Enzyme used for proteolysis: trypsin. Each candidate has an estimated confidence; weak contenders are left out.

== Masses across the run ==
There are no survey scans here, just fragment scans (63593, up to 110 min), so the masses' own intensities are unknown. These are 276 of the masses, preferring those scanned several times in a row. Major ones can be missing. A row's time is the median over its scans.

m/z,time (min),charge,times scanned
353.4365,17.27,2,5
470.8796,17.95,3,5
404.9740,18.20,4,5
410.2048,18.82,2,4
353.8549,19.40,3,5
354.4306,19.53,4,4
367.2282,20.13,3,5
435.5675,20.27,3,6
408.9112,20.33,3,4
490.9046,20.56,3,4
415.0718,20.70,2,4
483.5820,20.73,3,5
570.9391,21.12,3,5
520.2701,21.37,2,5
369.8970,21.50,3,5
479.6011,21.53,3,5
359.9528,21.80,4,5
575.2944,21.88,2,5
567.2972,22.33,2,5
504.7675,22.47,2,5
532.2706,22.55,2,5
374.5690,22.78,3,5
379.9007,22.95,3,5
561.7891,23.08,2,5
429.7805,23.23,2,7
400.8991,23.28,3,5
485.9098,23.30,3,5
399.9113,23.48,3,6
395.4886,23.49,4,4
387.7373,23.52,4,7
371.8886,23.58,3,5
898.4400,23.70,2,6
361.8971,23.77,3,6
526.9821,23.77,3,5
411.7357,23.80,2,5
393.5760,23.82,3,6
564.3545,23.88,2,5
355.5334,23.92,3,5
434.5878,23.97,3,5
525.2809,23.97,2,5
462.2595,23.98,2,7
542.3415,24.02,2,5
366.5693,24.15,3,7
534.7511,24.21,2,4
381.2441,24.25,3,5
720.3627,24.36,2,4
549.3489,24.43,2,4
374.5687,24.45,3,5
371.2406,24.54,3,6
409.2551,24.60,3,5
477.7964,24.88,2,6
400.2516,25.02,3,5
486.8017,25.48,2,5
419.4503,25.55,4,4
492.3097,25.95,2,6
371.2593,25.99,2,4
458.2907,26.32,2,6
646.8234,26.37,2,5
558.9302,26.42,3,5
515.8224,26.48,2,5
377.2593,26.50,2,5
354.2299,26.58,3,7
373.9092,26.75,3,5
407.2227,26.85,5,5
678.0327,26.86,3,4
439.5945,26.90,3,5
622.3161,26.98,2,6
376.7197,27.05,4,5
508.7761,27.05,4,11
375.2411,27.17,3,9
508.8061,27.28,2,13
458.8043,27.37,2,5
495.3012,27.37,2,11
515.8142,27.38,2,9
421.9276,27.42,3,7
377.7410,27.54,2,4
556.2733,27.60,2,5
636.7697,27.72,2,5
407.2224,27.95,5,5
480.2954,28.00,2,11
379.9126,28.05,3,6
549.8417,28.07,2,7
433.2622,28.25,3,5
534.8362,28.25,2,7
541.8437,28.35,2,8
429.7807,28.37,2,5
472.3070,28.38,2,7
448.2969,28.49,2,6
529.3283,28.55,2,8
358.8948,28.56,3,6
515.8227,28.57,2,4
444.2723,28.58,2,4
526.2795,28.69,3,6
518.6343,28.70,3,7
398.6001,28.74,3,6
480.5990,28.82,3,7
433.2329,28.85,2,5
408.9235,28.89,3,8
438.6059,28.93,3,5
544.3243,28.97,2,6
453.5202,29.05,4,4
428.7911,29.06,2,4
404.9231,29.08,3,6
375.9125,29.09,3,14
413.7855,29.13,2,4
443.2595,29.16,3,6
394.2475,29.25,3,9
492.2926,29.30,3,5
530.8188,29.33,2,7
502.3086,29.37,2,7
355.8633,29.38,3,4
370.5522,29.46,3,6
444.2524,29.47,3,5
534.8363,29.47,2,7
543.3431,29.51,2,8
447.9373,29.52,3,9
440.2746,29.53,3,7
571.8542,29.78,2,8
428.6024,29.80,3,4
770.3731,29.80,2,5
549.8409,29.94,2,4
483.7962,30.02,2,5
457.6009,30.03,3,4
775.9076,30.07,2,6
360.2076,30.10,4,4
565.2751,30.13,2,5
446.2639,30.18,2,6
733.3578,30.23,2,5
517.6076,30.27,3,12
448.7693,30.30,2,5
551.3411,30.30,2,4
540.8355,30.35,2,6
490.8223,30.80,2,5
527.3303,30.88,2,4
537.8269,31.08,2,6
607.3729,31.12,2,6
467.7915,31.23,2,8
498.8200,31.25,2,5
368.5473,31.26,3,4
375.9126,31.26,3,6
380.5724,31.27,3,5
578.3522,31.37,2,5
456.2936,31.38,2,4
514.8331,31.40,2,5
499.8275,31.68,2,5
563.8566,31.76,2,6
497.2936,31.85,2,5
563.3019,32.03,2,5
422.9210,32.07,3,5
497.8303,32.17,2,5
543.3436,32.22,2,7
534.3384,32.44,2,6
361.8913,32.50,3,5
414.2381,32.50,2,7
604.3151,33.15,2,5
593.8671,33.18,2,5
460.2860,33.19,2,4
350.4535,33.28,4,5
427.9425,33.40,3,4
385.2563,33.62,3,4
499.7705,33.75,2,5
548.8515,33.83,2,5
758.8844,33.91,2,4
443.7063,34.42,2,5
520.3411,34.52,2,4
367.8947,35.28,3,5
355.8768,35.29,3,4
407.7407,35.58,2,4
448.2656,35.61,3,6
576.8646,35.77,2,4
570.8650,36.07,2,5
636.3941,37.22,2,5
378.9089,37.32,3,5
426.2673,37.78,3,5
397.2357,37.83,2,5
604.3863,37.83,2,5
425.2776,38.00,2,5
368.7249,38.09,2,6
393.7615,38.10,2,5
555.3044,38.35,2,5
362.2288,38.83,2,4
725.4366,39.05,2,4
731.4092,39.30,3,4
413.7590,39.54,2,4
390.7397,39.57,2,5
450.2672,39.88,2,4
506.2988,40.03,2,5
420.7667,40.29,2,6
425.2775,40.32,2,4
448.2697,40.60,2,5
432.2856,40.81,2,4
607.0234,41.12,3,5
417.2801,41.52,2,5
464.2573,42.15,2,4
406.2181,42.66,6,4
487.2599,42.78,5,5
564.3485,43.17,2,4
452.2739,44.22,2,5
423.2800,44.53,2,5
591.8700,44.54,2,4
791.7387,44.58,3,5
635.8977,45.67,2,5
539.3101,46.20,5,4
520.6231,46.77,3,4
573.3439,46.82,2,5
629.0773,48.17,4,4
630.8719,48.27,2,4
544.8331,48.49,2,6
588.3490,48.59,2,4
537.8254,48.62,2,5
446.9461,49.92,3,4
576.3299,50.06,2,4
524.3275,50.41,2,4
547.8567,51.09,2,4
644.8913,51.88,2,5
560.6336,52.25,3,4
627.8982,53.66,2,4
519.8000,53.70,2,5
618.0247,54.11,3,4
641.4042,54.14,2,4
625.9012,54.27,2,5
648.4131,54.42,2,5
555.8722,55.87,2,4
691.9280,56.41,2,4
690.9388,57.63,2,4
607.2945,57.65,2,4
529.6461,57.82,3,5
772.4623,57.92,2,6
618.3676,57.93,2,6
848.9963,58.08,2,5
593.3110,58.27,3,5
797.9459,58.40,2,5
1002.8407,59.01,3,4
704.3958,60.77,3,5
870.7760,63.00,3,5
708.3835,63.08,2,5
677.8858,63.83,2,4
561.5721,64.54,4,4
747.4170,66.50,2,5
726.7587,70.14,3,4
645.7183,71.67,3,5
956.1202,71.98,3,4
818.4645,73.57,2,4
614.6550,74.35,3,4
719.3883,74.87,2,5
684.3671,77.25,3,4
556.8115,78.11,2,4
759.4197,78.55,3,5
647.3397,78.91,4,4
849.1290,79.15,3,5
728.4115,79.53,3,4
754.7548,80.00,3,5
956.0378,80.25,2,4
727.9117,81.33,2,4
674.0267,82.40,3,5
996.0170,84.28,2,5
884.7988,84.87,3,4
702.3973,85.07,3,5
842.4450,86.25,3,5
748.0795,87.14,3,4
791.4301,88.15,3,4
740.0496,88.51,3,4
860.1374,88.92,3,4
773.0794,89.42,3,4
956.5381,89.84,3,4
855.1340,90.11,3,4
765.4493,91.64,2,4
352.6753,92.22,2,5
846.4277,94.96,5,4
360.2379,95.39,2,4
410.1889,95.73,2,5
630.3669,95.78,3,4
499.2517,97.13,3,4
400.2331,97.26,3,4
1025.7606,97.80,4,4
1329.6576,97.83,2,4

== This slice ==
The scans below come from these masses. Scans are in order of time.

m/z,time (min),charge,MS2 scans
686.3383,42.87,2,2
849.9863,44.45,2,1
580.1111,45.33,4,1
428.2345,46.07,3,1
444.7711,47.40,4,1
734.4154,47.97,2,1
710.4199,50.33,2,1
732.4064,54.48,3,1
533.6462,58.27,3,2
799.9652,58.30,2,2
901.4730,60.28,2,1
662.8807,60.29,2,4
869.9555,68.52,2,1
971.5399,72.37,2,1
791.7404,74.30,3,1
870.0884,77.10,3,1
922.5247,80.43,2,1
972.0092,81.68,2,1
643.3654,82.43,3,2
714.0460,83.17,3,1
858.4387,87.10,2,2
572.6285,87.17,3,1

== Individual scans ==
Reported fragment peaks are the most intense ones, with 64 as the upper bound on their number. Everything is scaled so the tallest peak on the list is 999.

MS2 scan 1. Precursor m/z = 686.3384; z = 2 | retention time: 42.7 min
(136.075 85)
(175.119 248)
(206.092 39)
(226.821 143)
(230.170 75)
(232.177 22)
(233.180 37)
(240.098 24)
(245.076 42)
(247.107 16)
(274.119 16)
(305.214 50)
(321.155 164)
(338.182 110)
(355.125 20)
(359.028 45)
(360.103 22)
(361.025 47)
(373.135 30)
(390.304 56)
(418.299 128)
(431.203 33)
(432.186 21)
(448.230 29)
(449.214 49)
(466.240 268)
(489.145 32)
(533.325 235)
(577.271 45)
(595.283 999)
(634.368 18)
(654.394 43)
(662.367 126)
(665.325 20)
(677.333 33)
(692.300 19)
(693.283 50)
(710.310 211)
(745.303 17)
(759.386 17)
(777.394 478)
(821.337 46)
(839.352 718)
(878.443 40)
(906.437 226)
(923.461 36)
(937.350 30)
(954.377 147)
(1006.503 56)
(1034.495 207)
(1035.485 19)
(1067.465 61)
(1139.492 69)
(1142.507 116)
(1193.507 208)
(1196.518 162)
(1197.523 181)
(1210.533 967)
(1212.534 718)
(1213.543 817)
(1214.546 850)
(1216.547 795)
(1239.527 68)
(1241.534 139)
Peak labels: 175.119 is y1; 338.182 is y2; 466.240 is y3; 595.283 is y4; 710.310 is y5; 839.352 is y6; 954.377 is y7; 418.299 is b1; 533.325 is b2; 662.367 is b3; 777.394 is b4; 906.437 is b5; 1034.495 is b6; 321.155 is y2-NH3; 448.230 is y3-H2O; 449.214 is y3-NH3; 577.271 is y4-H2O; 692.300 is y5-H2O; 693.283 is y5-NH3; 821.337 is y6-H2O; 937.350 is y7-NH3; 759.386 is b4-H2O; 390.304 is a1; 634.368 is a3; 878.443 is a5; 1006.503 is a6; 677.333 is precursor-H2O++; 245.076 is internal DE; 355.125 is internal DEQ-H2O; 360.103 is internal DED; 373.135 is internal DEQ; 489.145 is internal DEDE; 136.075 is immonium Y; 305.214 is tag ion
Call: (tmtpro)-LDEDEQYR
Posterior probability: 0.99

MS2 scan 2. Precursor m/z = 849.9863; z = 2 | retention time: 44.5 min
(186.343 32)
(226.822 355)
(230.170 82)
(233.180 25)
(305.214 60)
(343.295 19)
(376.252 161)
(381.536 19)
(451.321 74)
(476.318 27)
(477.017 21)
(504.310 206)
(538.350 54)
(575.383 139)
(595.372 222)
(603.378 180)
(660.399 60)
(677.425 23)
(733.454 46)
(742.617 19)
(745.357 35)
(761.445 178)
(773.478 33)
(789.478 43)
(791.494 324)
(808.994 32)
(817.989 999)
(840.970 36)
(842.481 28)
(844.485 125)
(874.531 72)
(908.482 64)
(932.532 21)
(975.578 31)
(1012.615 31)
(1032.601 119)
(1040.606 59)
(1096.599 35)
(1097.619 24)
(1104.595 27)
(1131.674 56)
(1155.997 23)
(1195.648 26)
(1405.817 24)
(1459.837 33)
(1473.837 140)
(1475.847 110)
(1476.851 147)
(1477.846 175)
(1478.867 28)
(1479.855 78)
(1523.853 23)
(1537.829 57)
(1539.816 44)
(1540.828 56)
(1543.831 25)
Peak labels: 451.321 is y1; 538.350 is y2; 595.372 is y3; 791.494 is y5; 1096.599 is y8; 376.252 is b1; 504.310 is b2; 603.378 is b3; 660.399 is b4; 761.445 is b5; 908.482 is b6; 1104.595 is b8; 773.478 is y5-H2O; 874.531 is y6-CH4SO; 975.578 is y7-CH4SO; 1032.601 is y8-CH4SO; 1131.674 is y9-CH4SO; 844.485 is b6-CH4SO; 1040.606 is b8-CH4SO; 1097.619 is b9-CH4SO; 476.318 is a2; 575.383 is a3; 733.454 is a5; 817.989 is precursor-CH4SO++; 305.214 is tag ion
Call: (tmtpro)-AQVGTM(ox)PVGSK(tmtpro)
Posterior probability: 0.99

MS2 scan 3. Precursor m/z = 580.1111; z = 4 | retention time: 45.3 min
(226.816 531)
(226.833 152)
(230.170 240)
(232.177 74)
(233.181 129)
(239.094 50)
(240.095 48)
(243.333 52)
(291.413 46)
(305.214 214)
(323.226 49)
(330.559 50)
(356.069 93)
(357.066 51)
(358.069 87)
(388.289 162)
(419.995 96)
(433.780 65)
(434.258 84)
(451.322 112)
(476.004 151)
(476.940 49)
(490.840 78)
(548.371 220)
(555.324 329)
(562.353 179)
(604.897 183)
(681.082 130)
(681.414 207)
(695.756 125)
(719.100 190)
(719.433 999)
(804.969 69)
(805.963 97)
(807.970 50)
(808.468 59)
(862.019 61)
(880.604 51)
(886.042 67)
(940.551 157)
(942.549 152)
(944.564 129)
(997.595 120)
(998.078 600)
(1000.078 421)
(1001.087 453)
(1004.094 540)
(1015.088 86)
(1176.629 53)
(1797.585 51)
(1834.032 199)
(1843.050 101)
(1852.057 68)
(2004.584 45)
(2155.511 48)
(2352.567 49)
Peak labels: 548.371 is y2; 490.840 is y3++; 604.897 is y5++; 434.258 is b1; 433.780 is b2++; 555.324 is b4++; 305.214 is tag ion
Call: (tmtpro)-EK(tmtpro)QDEVK(tmtpro)K(tmtpro)P
Posterior probability: 0.90

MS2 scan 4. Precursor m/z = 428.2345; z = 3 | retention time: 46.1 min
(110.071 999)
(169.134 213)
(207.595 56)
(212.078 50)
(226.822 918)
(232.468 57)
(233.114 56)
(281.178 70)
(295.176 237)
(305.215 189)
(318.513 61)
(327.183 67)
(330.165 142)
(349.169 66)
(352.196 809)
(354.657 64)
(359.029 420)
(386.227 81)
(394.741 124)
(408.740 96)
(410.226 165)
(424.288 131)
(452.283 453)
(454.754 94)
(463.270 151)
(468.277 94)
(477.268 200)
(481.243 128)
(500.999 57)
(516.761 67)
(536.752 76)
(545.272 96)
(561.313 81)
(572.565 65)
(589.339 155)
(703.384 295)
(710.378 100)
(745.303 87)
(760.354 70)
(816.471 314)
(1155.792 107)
Peak labels: 233.114 is y2; 330.165 is y3; 452.283 is b1; 589.339 is b2; 295.176 is b2++; 703.384 is b3; 352.196 is b3++; 816.471 is b4; 408.740 is b4++; 477.268 is b5++; 424.288 is a1; 110.071 is immonium H; 305.215 is tag ion
Call: (tmtpro)-FHNIHPVD
Posterior probability: 0.98

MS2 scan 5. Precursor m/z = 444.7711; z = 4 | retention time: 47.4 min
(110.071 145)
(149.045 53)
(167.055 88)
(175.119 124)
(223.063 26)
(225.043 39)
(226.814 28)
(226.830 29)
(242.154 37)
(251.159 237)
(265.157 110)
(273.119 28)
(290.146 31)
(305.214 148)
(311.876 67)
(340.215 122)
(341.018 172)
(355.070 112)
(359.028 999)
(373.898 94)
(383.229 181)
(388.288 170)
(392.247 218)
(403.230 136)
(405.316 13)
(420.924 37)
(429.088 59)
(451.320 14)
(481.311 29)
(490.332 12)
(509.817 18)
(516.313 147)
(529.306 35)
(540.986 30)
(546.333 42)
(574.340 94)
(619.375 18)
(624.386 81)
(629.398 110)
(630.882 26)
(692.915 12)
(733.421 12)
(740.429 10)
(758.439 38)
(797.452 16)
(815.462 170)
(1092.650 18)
Peak labels: 175.119 is y1; 290.146 is y2; 403.230 is y3; 516.313 is y4; 629.398 is y5; 758.439 is y6; 815.462 is y7; 624.386 is y8++; 692.915 is y9++; 392.247 is b1; 529.306 is b2; 265.157 is b2++; 481.311 is b3++; 509.817 is b4++; 340.215 is b4+++; 574.340 is b5++; 383.229 is b5+++; 630.882 is b6++; 420.924 is b6+++; 273.119 is y2-NH3; 740.429 is y6-H2O; 797.452 is y7-H2O; 490.332 is internal K(tmtpro)G; 619.375 is internal K(tmtpro)GE; 110.071 is immonium H; 305.214 is tag ion
Call: (tmtpro)-SHK(tmtpro)GELILDR
Posterior probability: 0.99

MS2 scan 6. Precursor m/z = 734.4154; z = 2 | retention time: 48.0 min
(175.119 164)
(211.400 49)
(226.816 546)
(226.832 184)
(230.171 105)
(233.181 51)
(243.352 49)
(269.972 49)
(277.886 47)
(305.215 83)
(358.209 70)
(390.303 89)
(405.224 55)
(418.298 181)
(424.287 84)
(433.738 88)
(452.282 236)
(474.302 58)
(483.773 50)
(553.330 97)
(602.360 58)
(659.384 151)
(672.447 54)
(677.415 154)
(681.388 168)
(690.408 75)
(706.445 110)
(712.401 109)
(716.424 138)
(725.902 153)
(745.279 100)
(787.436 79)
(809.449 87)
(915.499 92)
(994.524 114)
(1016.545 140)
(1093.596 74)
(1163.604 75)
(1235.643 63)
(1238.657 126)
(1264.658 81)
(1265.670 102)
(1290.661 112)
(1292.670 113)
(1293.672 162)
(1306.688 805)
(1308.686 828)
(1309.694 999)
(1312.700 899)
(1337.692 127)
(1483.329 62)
Peak labels: 175.119 is y1; 474.302 is y4; 602.360 is y5; 659.384 is y6; 787.436 is y7; 915.499 is y8; 1016.545 is y9; 452.282 is b1; 553.330 is b2; 681.388 is b3; 809.449 is b4; 994.524 is b6; 1093.596 is b7; 358.209 is y3-NH3; 424.287 is a1; 725.902 is precursor-NH3++; 305.215 is tag ion
Call: (tmtpro)-FTQQGQVTVR
Posterior probability: 0.99

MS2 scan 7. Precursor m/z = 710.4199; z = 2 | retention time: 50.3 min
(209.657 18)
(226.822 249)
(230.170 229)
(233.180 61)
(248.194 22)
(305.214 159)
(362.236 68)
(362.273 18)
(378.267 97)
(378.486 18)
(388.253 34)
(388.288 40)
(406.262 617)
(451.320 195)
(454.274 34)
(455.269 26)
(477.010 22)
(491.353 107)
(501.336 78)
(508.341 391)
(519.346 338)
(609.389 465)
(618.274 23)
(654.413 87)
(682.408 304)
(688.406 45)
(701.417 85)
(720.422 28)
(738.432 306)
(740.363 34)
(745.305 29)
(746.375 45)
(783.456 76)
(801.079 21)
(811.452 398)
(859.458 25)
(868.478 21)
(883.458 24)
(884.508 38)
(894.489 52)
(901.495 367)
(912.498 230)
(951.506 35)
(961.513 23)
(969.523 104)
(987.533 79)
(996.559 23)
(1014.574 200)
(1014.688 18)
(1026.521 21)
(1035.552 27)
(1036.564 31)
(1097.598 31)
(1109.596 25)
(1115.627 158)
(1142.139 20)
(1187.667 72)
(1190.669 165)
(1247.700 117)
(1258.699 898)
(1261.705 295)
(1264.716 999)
Peak labels: 451.320 is y1; 508.341 is y2; 609.389 is y3; 738.432 is y4; 901.495 is y5; 1014.574 is y6; 406.262 is b1; 519.346 is b2; 682.408 is b3; 811.452 is b4; 912.498 is b5; 969.523 is b6; 720.422 is y4-H2O; 996.559 is y6-H2O; 501.336 is b2-H2O; 894.489 is b5-H2O; 951.506 is b6-H2O; 378.267 is a1; 491.353 is a2; 654.413 is a3; 783.456 is a4; 884.508 is a5; 701.417 is precursor-H2O++; 305.214 is tag ion
Call: (tmtpro)-TIYETGK(tmtpro)
Posterior probability: 0.95

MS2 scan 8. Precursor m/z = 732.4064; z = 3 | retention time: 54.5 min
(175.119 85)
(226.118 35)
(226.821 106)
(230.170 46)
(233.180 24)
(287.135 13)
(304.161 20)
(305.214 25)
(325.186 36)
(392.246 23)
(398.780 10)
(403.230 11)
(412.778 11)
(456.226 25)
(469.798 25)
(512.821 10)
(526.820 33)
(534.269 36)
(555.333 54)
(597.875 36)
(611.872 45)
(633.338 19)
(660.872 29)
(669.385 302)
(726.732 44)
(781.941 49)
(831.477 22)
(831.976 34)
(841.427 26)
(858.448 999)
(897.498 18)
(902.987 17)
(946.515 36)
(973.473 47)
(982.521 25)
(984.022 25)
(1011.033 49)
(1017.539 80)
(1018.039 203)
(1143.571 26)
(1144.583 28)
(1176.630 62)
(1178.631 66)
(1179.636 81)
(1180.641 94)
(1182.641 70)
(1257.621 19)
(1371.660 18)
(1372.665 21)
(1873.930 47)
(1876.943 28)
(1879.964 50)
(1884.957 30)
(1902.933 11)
Peak labels: 175.119 is y1; 304.161 is y2; 403.230 is y3; 534.269 is y4; 633.338 is y5; 858.448 is y7; 973.473 is y8; 1143.571 is y10; 1257.621 is y11; 1371.660 is y12; 392.246 is b1; 412.778 is b2++; 469.798 is b3++; 526.820 is b4++; 555.333 is b5++; 611.872 is b6++; 669.385 is b7++; 781.941 is b9++; 831.477 is b10++; 287.135 is y2-NH3; 841.427 is y7-NH3; 660.872 is b7-NH3++; 726.732 is precursor-NH3+++; 226.118 is internal PQ; 325.186 is internal PQV; 456.226 is internal PQVM; 305.214 is tag ion; 831.976 is b10++ iso1; 1144.583 is y10 iso1; 1372.665 is y12 iso1
Call: (tmtpro)-SK(tmtpro)NNGIDPQVMVER
Posterior probability: 0.99

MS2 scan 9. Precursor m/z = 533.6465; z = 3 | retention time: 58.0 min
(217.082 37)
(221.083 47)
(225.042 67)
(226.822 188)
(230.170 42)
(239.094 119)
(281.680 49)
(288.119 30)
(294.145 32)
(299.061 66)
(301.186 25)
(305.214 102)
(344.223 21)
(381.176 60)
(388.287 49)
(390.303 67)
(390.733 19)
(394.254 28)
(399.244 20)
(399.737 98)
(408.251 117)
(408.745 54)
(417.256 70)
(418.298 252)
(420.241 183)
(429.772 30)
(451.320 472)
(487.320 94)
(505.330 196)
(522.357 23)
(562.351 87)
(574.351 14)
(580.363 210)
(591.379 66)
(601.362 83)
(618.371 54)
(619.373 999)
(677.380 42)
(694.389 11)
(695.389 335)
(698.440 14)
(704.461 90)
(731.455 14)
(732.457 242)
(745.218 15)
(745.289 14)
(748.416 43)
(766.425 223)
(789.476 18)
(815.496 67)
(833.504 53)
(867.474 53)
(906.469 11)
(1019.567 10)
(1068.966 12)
Peak labels: 451.320 is y1; 580.363 is y2; 695.389 is y3; 766.425 is y4; 867.474 is y5; 418.298 is b1; 505.330 is b2; 619.373 is b3; 732.457 is b4; 833.504 is b5; 1019.567 is b7; 562.351 is y2-H2O; 281.680 is y2-H2O++; 677.380 is y3-H2O; 748.416 is y4-H2O; 487.320 is b2-H2O; 601.362 is b3-H2O; 815.496 is b5-H2O; 390.303 is a1; 591.379 is a3; 704.461 is a4; 288.119 is internal TAD; 305.214 is tag ion
Call: (tmtpro)-ISNLTADEK(tmtpro)
Posterior probability: 0.99

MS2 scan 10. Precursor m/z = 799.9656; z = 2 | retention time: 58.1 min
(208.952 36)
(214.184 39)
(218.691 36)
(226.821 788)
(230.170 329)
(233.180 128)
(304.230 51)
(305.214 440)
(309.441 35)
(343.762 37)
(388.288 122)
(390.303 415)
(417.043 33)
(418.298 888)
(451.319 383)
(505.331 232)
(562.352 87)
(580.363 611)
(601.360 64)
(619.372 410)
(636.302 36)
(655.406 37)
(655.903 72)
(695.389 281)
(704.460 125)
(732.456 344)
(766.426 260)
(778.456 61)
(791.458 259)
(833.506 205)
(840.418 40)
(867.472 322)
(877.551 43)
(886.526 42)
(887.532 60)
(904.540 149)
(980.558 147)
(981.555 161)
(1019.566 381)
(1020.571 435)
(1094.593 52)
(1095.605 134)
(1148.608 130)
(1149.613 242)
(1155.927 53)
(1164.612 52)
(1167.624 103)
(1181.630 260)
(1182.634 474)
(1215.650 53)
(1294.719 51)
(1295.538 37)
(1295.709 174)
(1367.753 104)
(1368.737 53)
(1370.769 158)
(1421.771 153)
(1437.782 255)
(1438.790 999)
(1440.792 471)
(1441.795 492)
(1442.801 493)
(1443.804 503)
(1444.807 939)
Same neutral mass as scan 9, in a different charge state and at about the same time. Recurring here: scan 9's b4, b5, b7, y1, y2, y3, y4 and y5.
Peak labels: 451.319 is y1; 580.363 is y2; 695.389 is y3; 766.426 is y4; 867.472 is y5; 980.558 is y6; 1094.593 is y7; 1181.630 is y8; 418.298 is b1; 505.331 is b2; 619.372 is b3; 732.456 is b4; 833.506 is b5; 904.540 is b6; 1019.566 is b7; 1148.608 is b8; 562.352 is y2-H2O; 1164.612 is y8-NH3; 601.360 is b3-H2O; 886.526 is b6-H2O; 390.303 is a1; 704.460 is a4; 791.458 is precursor-NH3++; 305.214 is tag ion; 981.555 is y6 iso1; 1020.571 is b7 iso1
Call: (tmtpro)-ISNLTADEK(tmtpro)
Posterior probability: 0.99

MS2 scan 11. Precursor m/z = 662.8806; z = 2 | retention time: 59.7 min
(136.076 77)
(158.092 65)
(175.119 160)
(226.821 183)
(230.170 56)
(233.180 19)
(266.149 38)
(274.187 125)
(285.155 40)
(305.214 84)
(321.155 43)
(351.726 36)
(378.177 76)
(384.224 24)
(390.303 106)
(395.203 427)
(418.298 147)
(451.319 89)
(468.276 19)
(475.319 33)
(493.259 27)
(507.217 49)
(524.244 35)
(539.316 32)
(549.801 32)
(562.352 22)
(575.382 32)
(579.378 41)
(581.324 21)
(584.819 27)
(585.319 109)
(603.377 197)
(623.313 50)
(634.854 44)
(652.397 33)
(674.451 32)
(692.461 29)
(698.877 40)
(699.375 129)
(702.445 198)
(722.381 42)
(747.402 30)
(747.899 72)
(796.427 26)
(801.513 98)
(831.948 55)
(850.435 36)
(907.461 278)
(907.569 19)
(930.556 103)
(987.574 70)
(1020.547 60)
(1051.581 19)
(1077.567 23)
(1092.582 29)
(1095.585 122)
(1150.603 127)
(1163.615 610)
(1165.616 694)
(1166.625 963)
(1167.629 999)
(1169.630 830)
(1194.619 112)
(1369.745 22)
Peak labels: 175.119 is y1; 395.203 is y3; 524.244 is y4; 623.313 is y5; 722.381 is y6; 850.435 is y7; 907.461 is y8; 418.298 is b1; 475.319 is b2; 603.377 is b3; 702.445 is b4; 801.513 is b5; 930.556 is b6; 987.574 is b7; 158.092 is y1-NH3; 321.155 is y2-NH3; 378.177 is y3-NH3; 507.217 is y4-NH3; 390.303 is a1; 575.382 is a3; 674.451 is a4; 285.155 is internal GQV; 384.224 is internal GQVV; 136.076 is immonium Y; 305.214 is tag ion
Call: (tmtpro)-IGQVVEGYR
Posterior probability: 0.99

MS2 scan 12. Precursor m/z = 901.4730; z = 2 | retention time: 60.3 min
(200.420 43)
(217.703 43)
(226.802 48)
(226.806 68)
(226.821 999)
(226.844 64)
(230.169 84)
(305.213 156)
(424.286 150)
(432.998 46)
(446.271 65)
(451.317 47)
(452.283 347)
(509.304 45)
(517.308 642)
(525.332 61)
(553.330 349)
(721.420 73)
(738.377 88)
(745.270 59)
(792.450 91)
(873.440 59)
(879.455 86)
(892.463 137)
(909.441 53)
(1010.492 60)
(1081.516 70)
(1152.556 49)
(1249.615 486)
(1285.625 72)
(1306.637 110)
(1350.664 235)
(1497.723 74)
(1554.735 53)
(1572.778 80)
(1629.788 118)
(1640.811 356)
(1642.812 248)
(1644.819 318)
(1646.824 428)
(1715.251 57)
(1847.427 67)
Peak labels: 446.271 is y4; 517.308 is y5; 909.441 is y8; 1010.492 is y9; 1081.516 is y10; 1152.556 is y11; 1249.615 is y12; 1350.664 is y13; 452.283 is b1; 553.330 is b2; 721.420 is b4; 792.450 is b5; 1285.625 is b9; 1497.723 is b12-NH3; 424.286 is a1; 525.332 is a2; 892.463 is precursor-H2O++; 305.213 is tag ion
Call: (tmtpro)-FTPAATYNDAGTIR
Posterior probability: 0.99

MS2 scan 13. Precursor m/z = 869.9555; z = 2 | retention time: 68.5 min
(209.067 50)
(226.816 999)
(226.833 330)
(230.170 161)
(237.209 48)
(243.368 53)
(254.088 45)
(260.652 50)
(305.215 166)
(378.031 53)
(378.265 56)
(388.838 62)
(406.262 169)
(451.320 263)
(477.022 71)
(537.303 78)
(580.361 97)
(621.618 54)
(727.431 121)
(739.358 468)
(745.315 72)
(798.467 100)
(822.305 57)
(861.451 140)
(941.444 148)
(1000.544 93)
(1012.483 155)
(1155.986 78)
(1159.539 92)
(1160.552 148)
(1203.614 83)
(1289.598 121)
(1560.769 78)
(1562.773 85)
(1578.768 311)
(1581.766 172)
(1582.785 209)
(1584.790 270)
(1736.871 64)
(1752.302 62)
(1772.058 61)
Peak labels: 451.320 is y1; 580.361 is y2; 727.431 is y3; 798.467 is y4; 1000.544 is y6; 406.262 is b1; 537.303 is b2; 739.358 is b4; 941.444 is b6; 1012.483 is b7; 1159.539 is b8; 378.265 is a1; 305.215 is tag ion
Call: (tmtpro)-TMSDMAAFEK(tmtpro)
Posterior probability: 0.99

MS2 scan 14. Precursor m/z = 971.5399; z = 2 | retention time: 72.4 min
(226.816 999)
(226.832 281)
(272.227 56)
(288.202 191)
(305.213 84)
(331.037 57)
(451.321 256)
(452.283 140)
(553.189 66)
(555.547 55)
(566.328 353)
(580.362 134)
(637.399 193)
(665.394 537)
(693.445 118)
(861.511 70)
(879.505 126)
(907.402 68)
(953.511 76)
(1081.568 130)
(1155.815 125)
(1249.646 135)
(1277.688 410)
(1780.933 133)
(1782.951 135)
Peak labels: 451.321 is y1; 580.362 is y2; 693.445 is y3; 879.505 is y5; 1081.568 is y7; 1277.688 is y9; 452.283 is b1; 566.328 is b2; 665.394 is b3; 861.511 is b5; 1249.646 is b9; 637.399 is a3; 305.213 is tag ion
Call: (tmtpro)-FNVPVSDADIEK(tmtpro)
Posterior probability: 0.99

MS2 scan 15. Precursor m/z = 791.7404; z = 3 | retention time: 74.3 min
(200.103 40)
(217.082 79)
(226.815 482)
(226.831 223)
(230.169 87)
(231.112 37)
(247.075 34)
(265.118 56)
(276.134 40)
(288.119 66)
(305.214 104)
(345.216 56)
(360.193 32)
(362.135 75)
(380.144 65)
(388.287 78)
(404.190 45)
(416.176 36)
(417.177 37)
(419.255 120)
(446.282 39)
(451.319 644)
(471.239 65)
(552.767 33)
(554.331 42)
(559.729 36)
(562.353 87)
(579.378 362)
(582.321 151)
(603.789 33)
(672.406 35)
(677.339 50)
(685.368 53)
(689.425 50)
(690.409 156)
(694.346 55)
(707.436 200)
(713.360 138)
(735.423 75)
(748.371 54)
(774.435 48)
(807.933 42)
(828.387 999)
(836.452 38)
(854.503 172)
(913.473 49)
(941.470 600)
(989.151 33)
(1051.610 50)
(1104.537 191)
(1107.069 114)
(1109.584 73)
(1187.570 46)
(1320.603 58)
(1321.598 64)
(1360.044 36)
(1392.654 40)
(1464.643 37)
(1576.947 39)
Peak labels: 451.319 is y1; 579.378 is y2; 707.436 is y3; 854.503 is y4; 419.255 is b1; 582.321 is b2; 713.360 is b3; 828.387 is b4; 941.470 is b5; 1104.537 is b6; 1320.603 is b8; 562.353 is y2-NH3; 689.425 is y3-H2O; 690.409 is y3-NH3; 1187.570 is b7-H2O; 685.368 is a3; 913.473 is a5; 200.103 is internal AQ; 217.082 is internal TD; 247.075 is internal MD; 265.118 is internal YT; 276.134 is internal QF; 288.119 is internal TDA; 362.135 is internal YTD-H2O; 380.144 is internal YTD; 404.190 is internal QFQ; 416.176 is internal TDAQ; 305.214 is tag ion; 1321.598 is b8 iso1
Call: (tmtpro)-NYMDIYTDAQFQQK(tmtpro)
Posterior probability: 0.99

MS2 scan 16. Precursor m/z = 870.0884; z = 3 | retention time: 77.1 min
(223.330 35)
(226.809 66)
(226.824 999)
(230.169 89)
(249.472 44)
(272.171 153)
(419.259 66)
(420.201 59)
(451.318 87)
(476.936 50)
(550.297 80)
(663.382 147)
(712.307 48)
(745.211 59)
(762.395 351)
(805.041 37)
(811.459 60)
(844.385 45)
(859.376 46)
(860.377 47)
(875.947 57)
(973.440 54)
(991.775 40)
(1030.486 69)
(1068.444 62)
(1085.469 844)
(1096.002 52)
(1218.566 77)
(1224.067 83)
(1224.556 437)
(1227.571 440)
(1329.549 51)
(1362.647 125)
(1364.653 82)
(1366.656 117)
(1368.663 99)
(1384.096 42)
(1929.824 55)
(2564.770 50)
Peak labels: 420.201 is y3; 712.307 is y5; 859.376 is y6; 1085.469 is y8; 1329.549 is y10; 973.440 is y15++; 419.259 is b1; 550.297 is b2; 663.382 is b3; 762.395 is b10++; 1068.444 is y8-NH3; 860.377 is y6 iso1
Call: (tmtpro)-NMLPSLYREDPEFYENMR
Posterior probability: 0.90

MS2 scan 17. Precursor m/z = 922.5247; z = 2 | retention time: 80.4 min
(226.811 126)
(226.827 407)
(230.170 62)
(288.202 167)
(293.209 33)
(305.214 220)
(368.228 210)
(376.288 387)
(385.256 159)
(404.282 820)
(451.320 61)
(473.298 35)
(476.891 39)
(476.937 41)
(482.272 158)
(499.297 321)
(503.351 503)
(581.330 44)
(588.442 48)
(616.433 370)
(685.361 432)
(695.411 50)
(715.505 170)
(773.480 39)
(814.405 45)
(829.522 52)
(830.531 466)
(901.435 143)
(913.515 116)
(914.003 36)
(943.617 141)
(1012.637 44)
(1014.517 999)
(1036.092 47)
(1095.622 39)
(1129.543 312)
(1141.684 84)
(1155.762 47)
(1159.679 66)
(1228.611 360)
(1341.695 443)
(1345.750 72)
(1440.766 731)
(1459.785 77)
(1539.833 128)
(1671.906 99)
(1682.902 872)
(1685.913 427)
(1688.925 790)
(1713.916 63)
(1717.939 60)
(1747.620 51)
Peak labels: 288.202 is y2; 385.256 is y3; 499.297 is y4; 685.361 is y6; 814.405 is y7; 901.435 is y8; 1014.517 is y9; 1129.543 is y10; 1228.611 is y11; 1341.695 is y12; 1440.766 is y13; 404.282 is b1; 503.351 is b2; 616.433 is b3; 715.505 is b4; 830.531 is b5; 943.617 is b6; 1159.679 is b8; 1345.750 is b10; 1459.785 is b11; 368.228 is y3-NH3; 482.272 is y4-NH3; 1012.637 is b7-H2O; 1141.684 is b8-H2O; 1539.833 is b12-NH3; 376.288 is a1; 588.442 is a3; 913.515 is precursor-H2O++; 914.003 is precursor-NH3++; 305.214 is tag ion
Call: (tmtpro)-VVLVDISEGENPIR
Posterior probability: 0.99

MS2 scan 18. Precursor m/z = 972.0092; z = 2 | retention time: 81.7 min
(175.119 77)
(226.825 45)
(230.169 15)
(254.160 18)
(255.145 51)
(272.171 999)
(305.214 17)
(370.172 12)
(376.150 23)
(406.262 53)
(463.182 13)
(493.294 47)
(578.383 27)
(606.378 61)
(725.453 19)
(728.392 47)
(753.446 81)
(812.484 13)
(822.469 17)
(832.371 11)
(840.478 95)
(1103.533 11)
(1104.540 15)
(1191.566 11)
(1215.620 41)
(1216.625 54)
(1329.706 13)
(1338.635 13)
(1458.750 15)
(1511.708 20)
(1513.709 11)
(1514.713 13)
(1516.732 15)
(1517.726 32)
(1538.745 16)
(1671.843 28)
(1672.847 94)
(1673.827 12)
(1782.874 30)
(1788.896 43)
Peak labels: 175.119 is y1; 272.171 is y2; 728.392 is y6; 1103.533 is y9; 406.262 is b1; 493.294 is b2; 606.378 is b3; 753.446 is b4; 840.478 is b5; 1215.620 is b8; 1671.843 is b12; 254.160 is y2-H2O; 255.145 is y2-NH3; 370.172 is y3-NH3; 822.469 is b5-H2O; 578.383 is a3; 725.453 is a4; 812.484 is a5; 376.150 is internal PYD; 463.182 is internal SPYD; 305.214 is tag ion; 1104.540 is y9 iso1; 1216.625 is b8 iso1
Call: (tmtpro)-TSLFSPYDIEVDPR
Posterior probability: 0.99

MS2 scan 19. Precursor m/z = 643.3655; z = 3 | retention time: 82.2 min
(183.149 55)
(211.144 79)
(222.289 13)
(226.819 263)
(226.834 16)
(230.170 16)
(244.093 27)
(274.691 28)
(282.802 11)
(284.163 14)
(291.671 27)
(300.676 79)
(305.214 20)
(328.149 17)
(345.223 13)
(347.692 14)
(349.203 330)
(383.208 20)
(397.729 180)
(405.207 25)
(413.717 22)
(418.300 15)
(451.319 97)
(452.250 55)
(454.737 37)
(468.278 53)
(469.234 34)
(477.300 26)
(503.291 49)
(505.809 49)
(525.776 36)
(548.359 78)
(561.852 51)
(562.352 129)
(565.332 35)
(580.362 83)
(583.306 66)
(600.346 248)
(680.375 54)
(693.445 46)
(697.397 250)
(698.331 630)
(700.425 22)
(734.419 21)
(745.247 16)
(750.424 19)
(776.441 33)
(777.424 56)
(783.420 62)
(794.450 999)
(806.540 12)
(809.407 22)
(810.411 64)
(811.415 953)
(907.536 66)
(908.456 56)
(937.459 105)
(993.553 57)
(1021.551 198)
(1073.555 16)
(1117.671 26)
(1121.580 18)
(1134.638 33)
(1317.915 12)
Peak labels: 345.223 is y3; 503.291 is y5; 600.346 is y6; 300.676 is y6++; 697.397 is y7; 349.203 is y7++; 794.450 is y8; 397.729 is y8++; 907.536 is y9; 1117.671 is y11; 468.278 is b1; 583.306 is b2; 698.331 is b3; 811.415 is b4; 1021.551 is b6; 1134.638 is b7; 291.671 is y6-H2O++; 680.375 is y7-NH3; 776.441 is y8-H2O; 777.424 is y8-NH3; 783.420 is a4; 993.553 is a6; 183.149 is internal LP-CO; 211.144 is internal LP; 452.250 is internal PPGTV; 305.214 is tag ion
Call: (tmtpro)-YDDLPLLPPPGTVAR
Posterior probability: 0.99

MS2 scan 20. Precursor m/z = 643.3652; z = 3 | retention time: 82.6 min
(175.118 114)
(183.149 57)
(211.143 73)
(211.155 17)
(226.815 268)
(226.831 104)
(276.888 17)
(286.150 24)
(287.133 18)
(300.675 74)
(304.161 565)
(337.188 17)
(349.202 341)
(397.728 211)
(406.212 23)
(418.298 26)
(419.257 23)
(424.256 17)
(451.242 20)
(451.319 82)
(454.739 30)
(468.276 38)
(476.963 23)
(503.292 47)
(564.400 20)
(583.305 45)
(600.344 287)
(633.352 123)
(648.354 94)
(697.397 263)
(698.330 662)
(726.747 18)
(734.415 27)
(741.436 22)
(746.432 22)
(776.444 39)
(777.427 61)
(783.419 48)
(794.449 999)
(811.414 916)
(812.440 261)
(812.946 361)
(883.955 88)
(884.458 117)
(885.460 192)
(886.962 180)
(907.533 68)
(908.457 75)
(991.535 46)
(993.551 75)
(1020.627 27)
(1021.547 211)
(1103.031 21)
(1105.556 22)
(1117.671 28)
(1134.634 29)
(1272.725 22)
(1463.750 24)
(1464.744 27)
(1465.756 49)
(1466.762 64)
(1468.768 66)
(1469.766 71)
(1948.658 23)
Same precursor as scan 19 and at about the same time. Recurring here: that scan's y6, y6++, y7, y7++, y8, y8++, y9 and y11.
Peak labels: 175.118 is y1; 503.292 is y5; 600.344 is y6; 300.675 is y6++; 697.397 is y7; 349.202 is y7++; 794.449 is y8; 397.728 is y8++; 907.533 is y9; 1117.671 is y11; 468.276 is b1; 583.305 is b2; 698.330 is b3; 811.414 is b4; 1021.547 is b6; 1134.634 is b7; 776.444 is y8-H2O; 777.427 is y8-NH3; 783.419 is a4; 993.551 is a6; 183.149 is internal LP-CO; 211.143 is internal LP
Call: (tmtpro)-YDDLPLLPPPGTVAR
Posterior probability: 0.99

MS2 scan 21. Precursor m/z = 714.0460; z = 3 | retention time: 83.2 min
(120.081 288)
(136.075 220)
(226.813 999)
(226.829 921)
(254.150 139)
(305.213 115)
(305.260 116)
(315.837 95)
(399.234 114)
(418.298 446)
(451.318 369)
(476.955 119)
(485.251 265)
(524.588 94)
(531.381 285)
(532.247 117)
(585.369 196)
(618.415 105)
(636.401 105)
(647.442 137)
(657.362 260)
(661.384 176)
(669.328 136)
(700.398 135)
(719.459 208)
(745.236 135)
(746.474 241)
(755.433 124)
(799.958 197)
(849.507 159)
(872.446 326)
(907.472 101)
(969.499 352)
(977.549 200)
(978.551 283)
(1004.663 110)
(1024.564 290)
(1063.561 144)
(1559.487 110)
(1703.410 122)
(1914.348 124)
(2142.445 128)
Peak labels: 585.369 is y5; 700.398 is y6; 872.446 is y8; 969.499 is y9; 485.251 is y9++; 418.298 is b1; 531.381 is b2; 618.415 is b3; 746.474 is b4; 1024.564 is b6; 120.081 is immonium F; 136.075 is immonium Y; 305.213 is tag ion
Call: (tmtpro)-LLSQYDFPGDDTPIVR
Posterior probability: 0.99

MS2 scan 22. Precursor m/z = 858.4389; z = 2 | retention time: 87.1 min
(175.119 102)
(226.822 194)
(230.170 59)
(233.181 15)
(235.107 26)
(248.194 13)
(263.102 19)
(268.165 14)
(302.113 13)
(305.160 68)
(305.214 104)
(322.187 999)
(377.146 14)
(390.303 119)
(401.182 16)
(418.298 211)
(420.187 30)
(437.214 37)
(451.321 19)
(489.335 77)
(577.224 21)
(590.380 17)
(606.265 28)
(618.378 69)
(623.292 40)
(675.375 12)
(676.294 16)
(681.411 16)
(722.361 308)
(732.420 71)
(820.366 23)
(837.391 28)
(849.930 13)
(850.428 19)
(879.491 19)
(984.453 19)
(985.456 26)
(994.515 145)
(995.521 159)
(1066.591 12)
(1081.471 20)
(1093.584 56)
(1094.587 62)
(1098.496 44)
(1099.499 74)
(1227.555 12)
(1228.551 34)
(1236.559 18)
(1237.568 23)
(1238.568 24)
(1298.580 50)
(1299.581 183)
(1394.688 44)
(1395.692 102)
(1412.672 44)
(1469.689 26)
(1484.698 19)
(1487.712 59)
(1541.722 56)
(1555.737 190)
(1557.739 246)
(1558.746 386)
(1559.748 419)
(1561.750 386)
Peak labels: 175.119 is y1; 322.187 is y2; 437.214 is y3; 623.292 is y4; 722.361 is y5; 837.391 is y6; 984.453 is y7; 1098.496 is y8; 1298.580 is y10; 418.298 is b1; 489.335 is b2; 618.378 is b3; 732.420 is b4; 879.491 is b5; 994.515 is b6; 1093.584 is b7; 1394.688 is b9; 305.160 is y2-NH3; 420.187 is y3-NH3; 606.265 is y4-NH3; 820.366 is y6-NH3; 1081.471 is y8-NH3; 390.303 is a1; 590.380 is a3; 849.930 is precursor-NH3++; 235.107 is internal FD-CO; 263.102 is internal FD; 302.113 is internal WD; 377.146 is internal NFD; 401.182 is internal DVW; 305.214 is tag ion; 850.428 is precursor-NH3++ iso1; 995.521 is b6 iso1; 1094.587 is b7 iso1
Call: (tmtpro)-IAENFDVWDFR
Posterior probability: 0.99

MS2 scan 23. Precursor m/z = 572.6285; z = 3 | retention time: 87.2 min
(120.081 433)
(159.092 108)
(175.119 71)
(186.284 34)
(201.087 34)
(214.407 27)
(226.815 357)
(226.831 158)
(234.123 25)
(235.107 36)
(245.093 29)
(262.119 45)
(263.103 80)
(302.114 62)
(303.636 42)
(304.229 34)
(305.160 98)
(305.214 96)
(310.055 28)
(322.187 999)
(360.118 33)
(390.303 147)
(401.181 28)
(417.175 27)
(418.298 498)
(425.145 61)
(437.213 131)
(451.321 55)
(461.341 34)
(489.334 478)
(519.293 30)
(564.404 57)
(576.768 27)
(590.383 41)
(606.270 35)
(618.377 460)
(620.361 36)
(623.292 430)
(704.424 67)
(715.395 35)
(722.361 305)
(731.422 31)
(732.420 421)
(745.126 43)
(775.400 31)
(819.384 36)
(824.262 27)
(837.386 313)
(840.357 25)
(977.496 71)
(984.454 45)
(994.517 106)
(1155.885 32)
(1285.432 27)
The same neutral mass as scan 22, in a different charge state and at about the same time. Recurring here: scan 22's b6, y1, y2, y3, y4, y5, y6 and y7.
Peak labels: 175.119 is y1; 322.187 is y2; 437.213 is y3; 623.292 is y4; 722.361 is y5; 837.386 is y6; 984.454 is y7; 418.298 is b1; 489.334 is b2; 618.377 is b3; 732.420 is b4; 994.517 is b6; 305.160 is y2-NH3; 606.270 is y4-NH3; 303.636 is y4-NH3++; 819.384 is y6-H2O; 715.395 is b4-NH3; 977.496 is b6-NH3; 390.303 is a1; 461.341 is a2; 590.383 is a3; 704.424 is a4; 201.087 is internal AE; 234.123 is internal NF-CO; 235.107 is internal FD-CO; 262.119 is internal NF; 263.103 is internal FD; 302.114 is internal WD; 401.181 is internal DVW; 120.081 is immonium F; 159.092 is immonium W; 305.214 is tag ion
Call: (tmtpro)-IAENFDVWDFR
Posterior probability: 0.99

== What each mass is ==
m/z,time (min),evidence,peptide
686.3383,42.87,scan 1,(tmtpro)-LDEDEQYR
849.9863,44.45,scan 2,(tmtpro)-AQVGTM(ox)PVGSK(tmtpro)
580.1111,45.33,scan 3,(tmtpro)-EK(tmtpro)QDEVK(tmtpro)K(tmtpro)P
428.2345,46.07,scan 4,(tmtpro)-FHNIHPVD
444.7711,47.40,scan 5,(tmtpro)-SHK(tmtpro)GELILDR
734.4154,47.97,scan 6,(tmtpro)-FTQQGQVTVR
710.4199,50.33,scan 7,(tmtpro)-TIYETGK(tmtpro)
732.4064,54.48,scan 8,(tmtpro)-SK(tmtpro)NNGIDPQVMVER
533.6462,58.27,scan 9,(tmtpro)-ISNLTADEK(tmtpro)
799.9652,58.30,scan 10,(tmtpro)-ISNLTADEK(tmtpro)
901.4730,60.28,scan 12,(tmtpro)-FTPAATYNDAGTIR
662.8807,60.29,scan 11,(tmtpro)-IGQVVEGYR
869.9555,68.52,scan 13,(tmtpro)-TMSDMAAFEK(tmtpro)
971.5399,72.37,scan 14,(tmtpro)-FNVPVSDADIEK(tmtpro)
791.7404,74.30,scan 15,(tmtpro)-NYMDIYTDAQFQQK(tmtpro)
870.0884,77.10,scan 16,(tmtpro)-NMLPSLYREDPEFYENMR
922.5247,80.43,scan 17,(tmtpro)-VVLVDISEGENPIR
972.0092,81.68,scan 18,(tmtpro)-TSLFSPYDIEVDPR
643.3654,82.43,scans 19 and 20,(tmtpro)-YDDLPLLPPPGTVAR
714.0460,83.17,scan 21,(tmtpro)-LLSQYDFPGDDTPIVR
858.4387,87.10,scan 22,(tmtpro)-IAENFDVWDFR
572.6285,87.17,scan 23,(tmtpro)-IAENFDVWDFR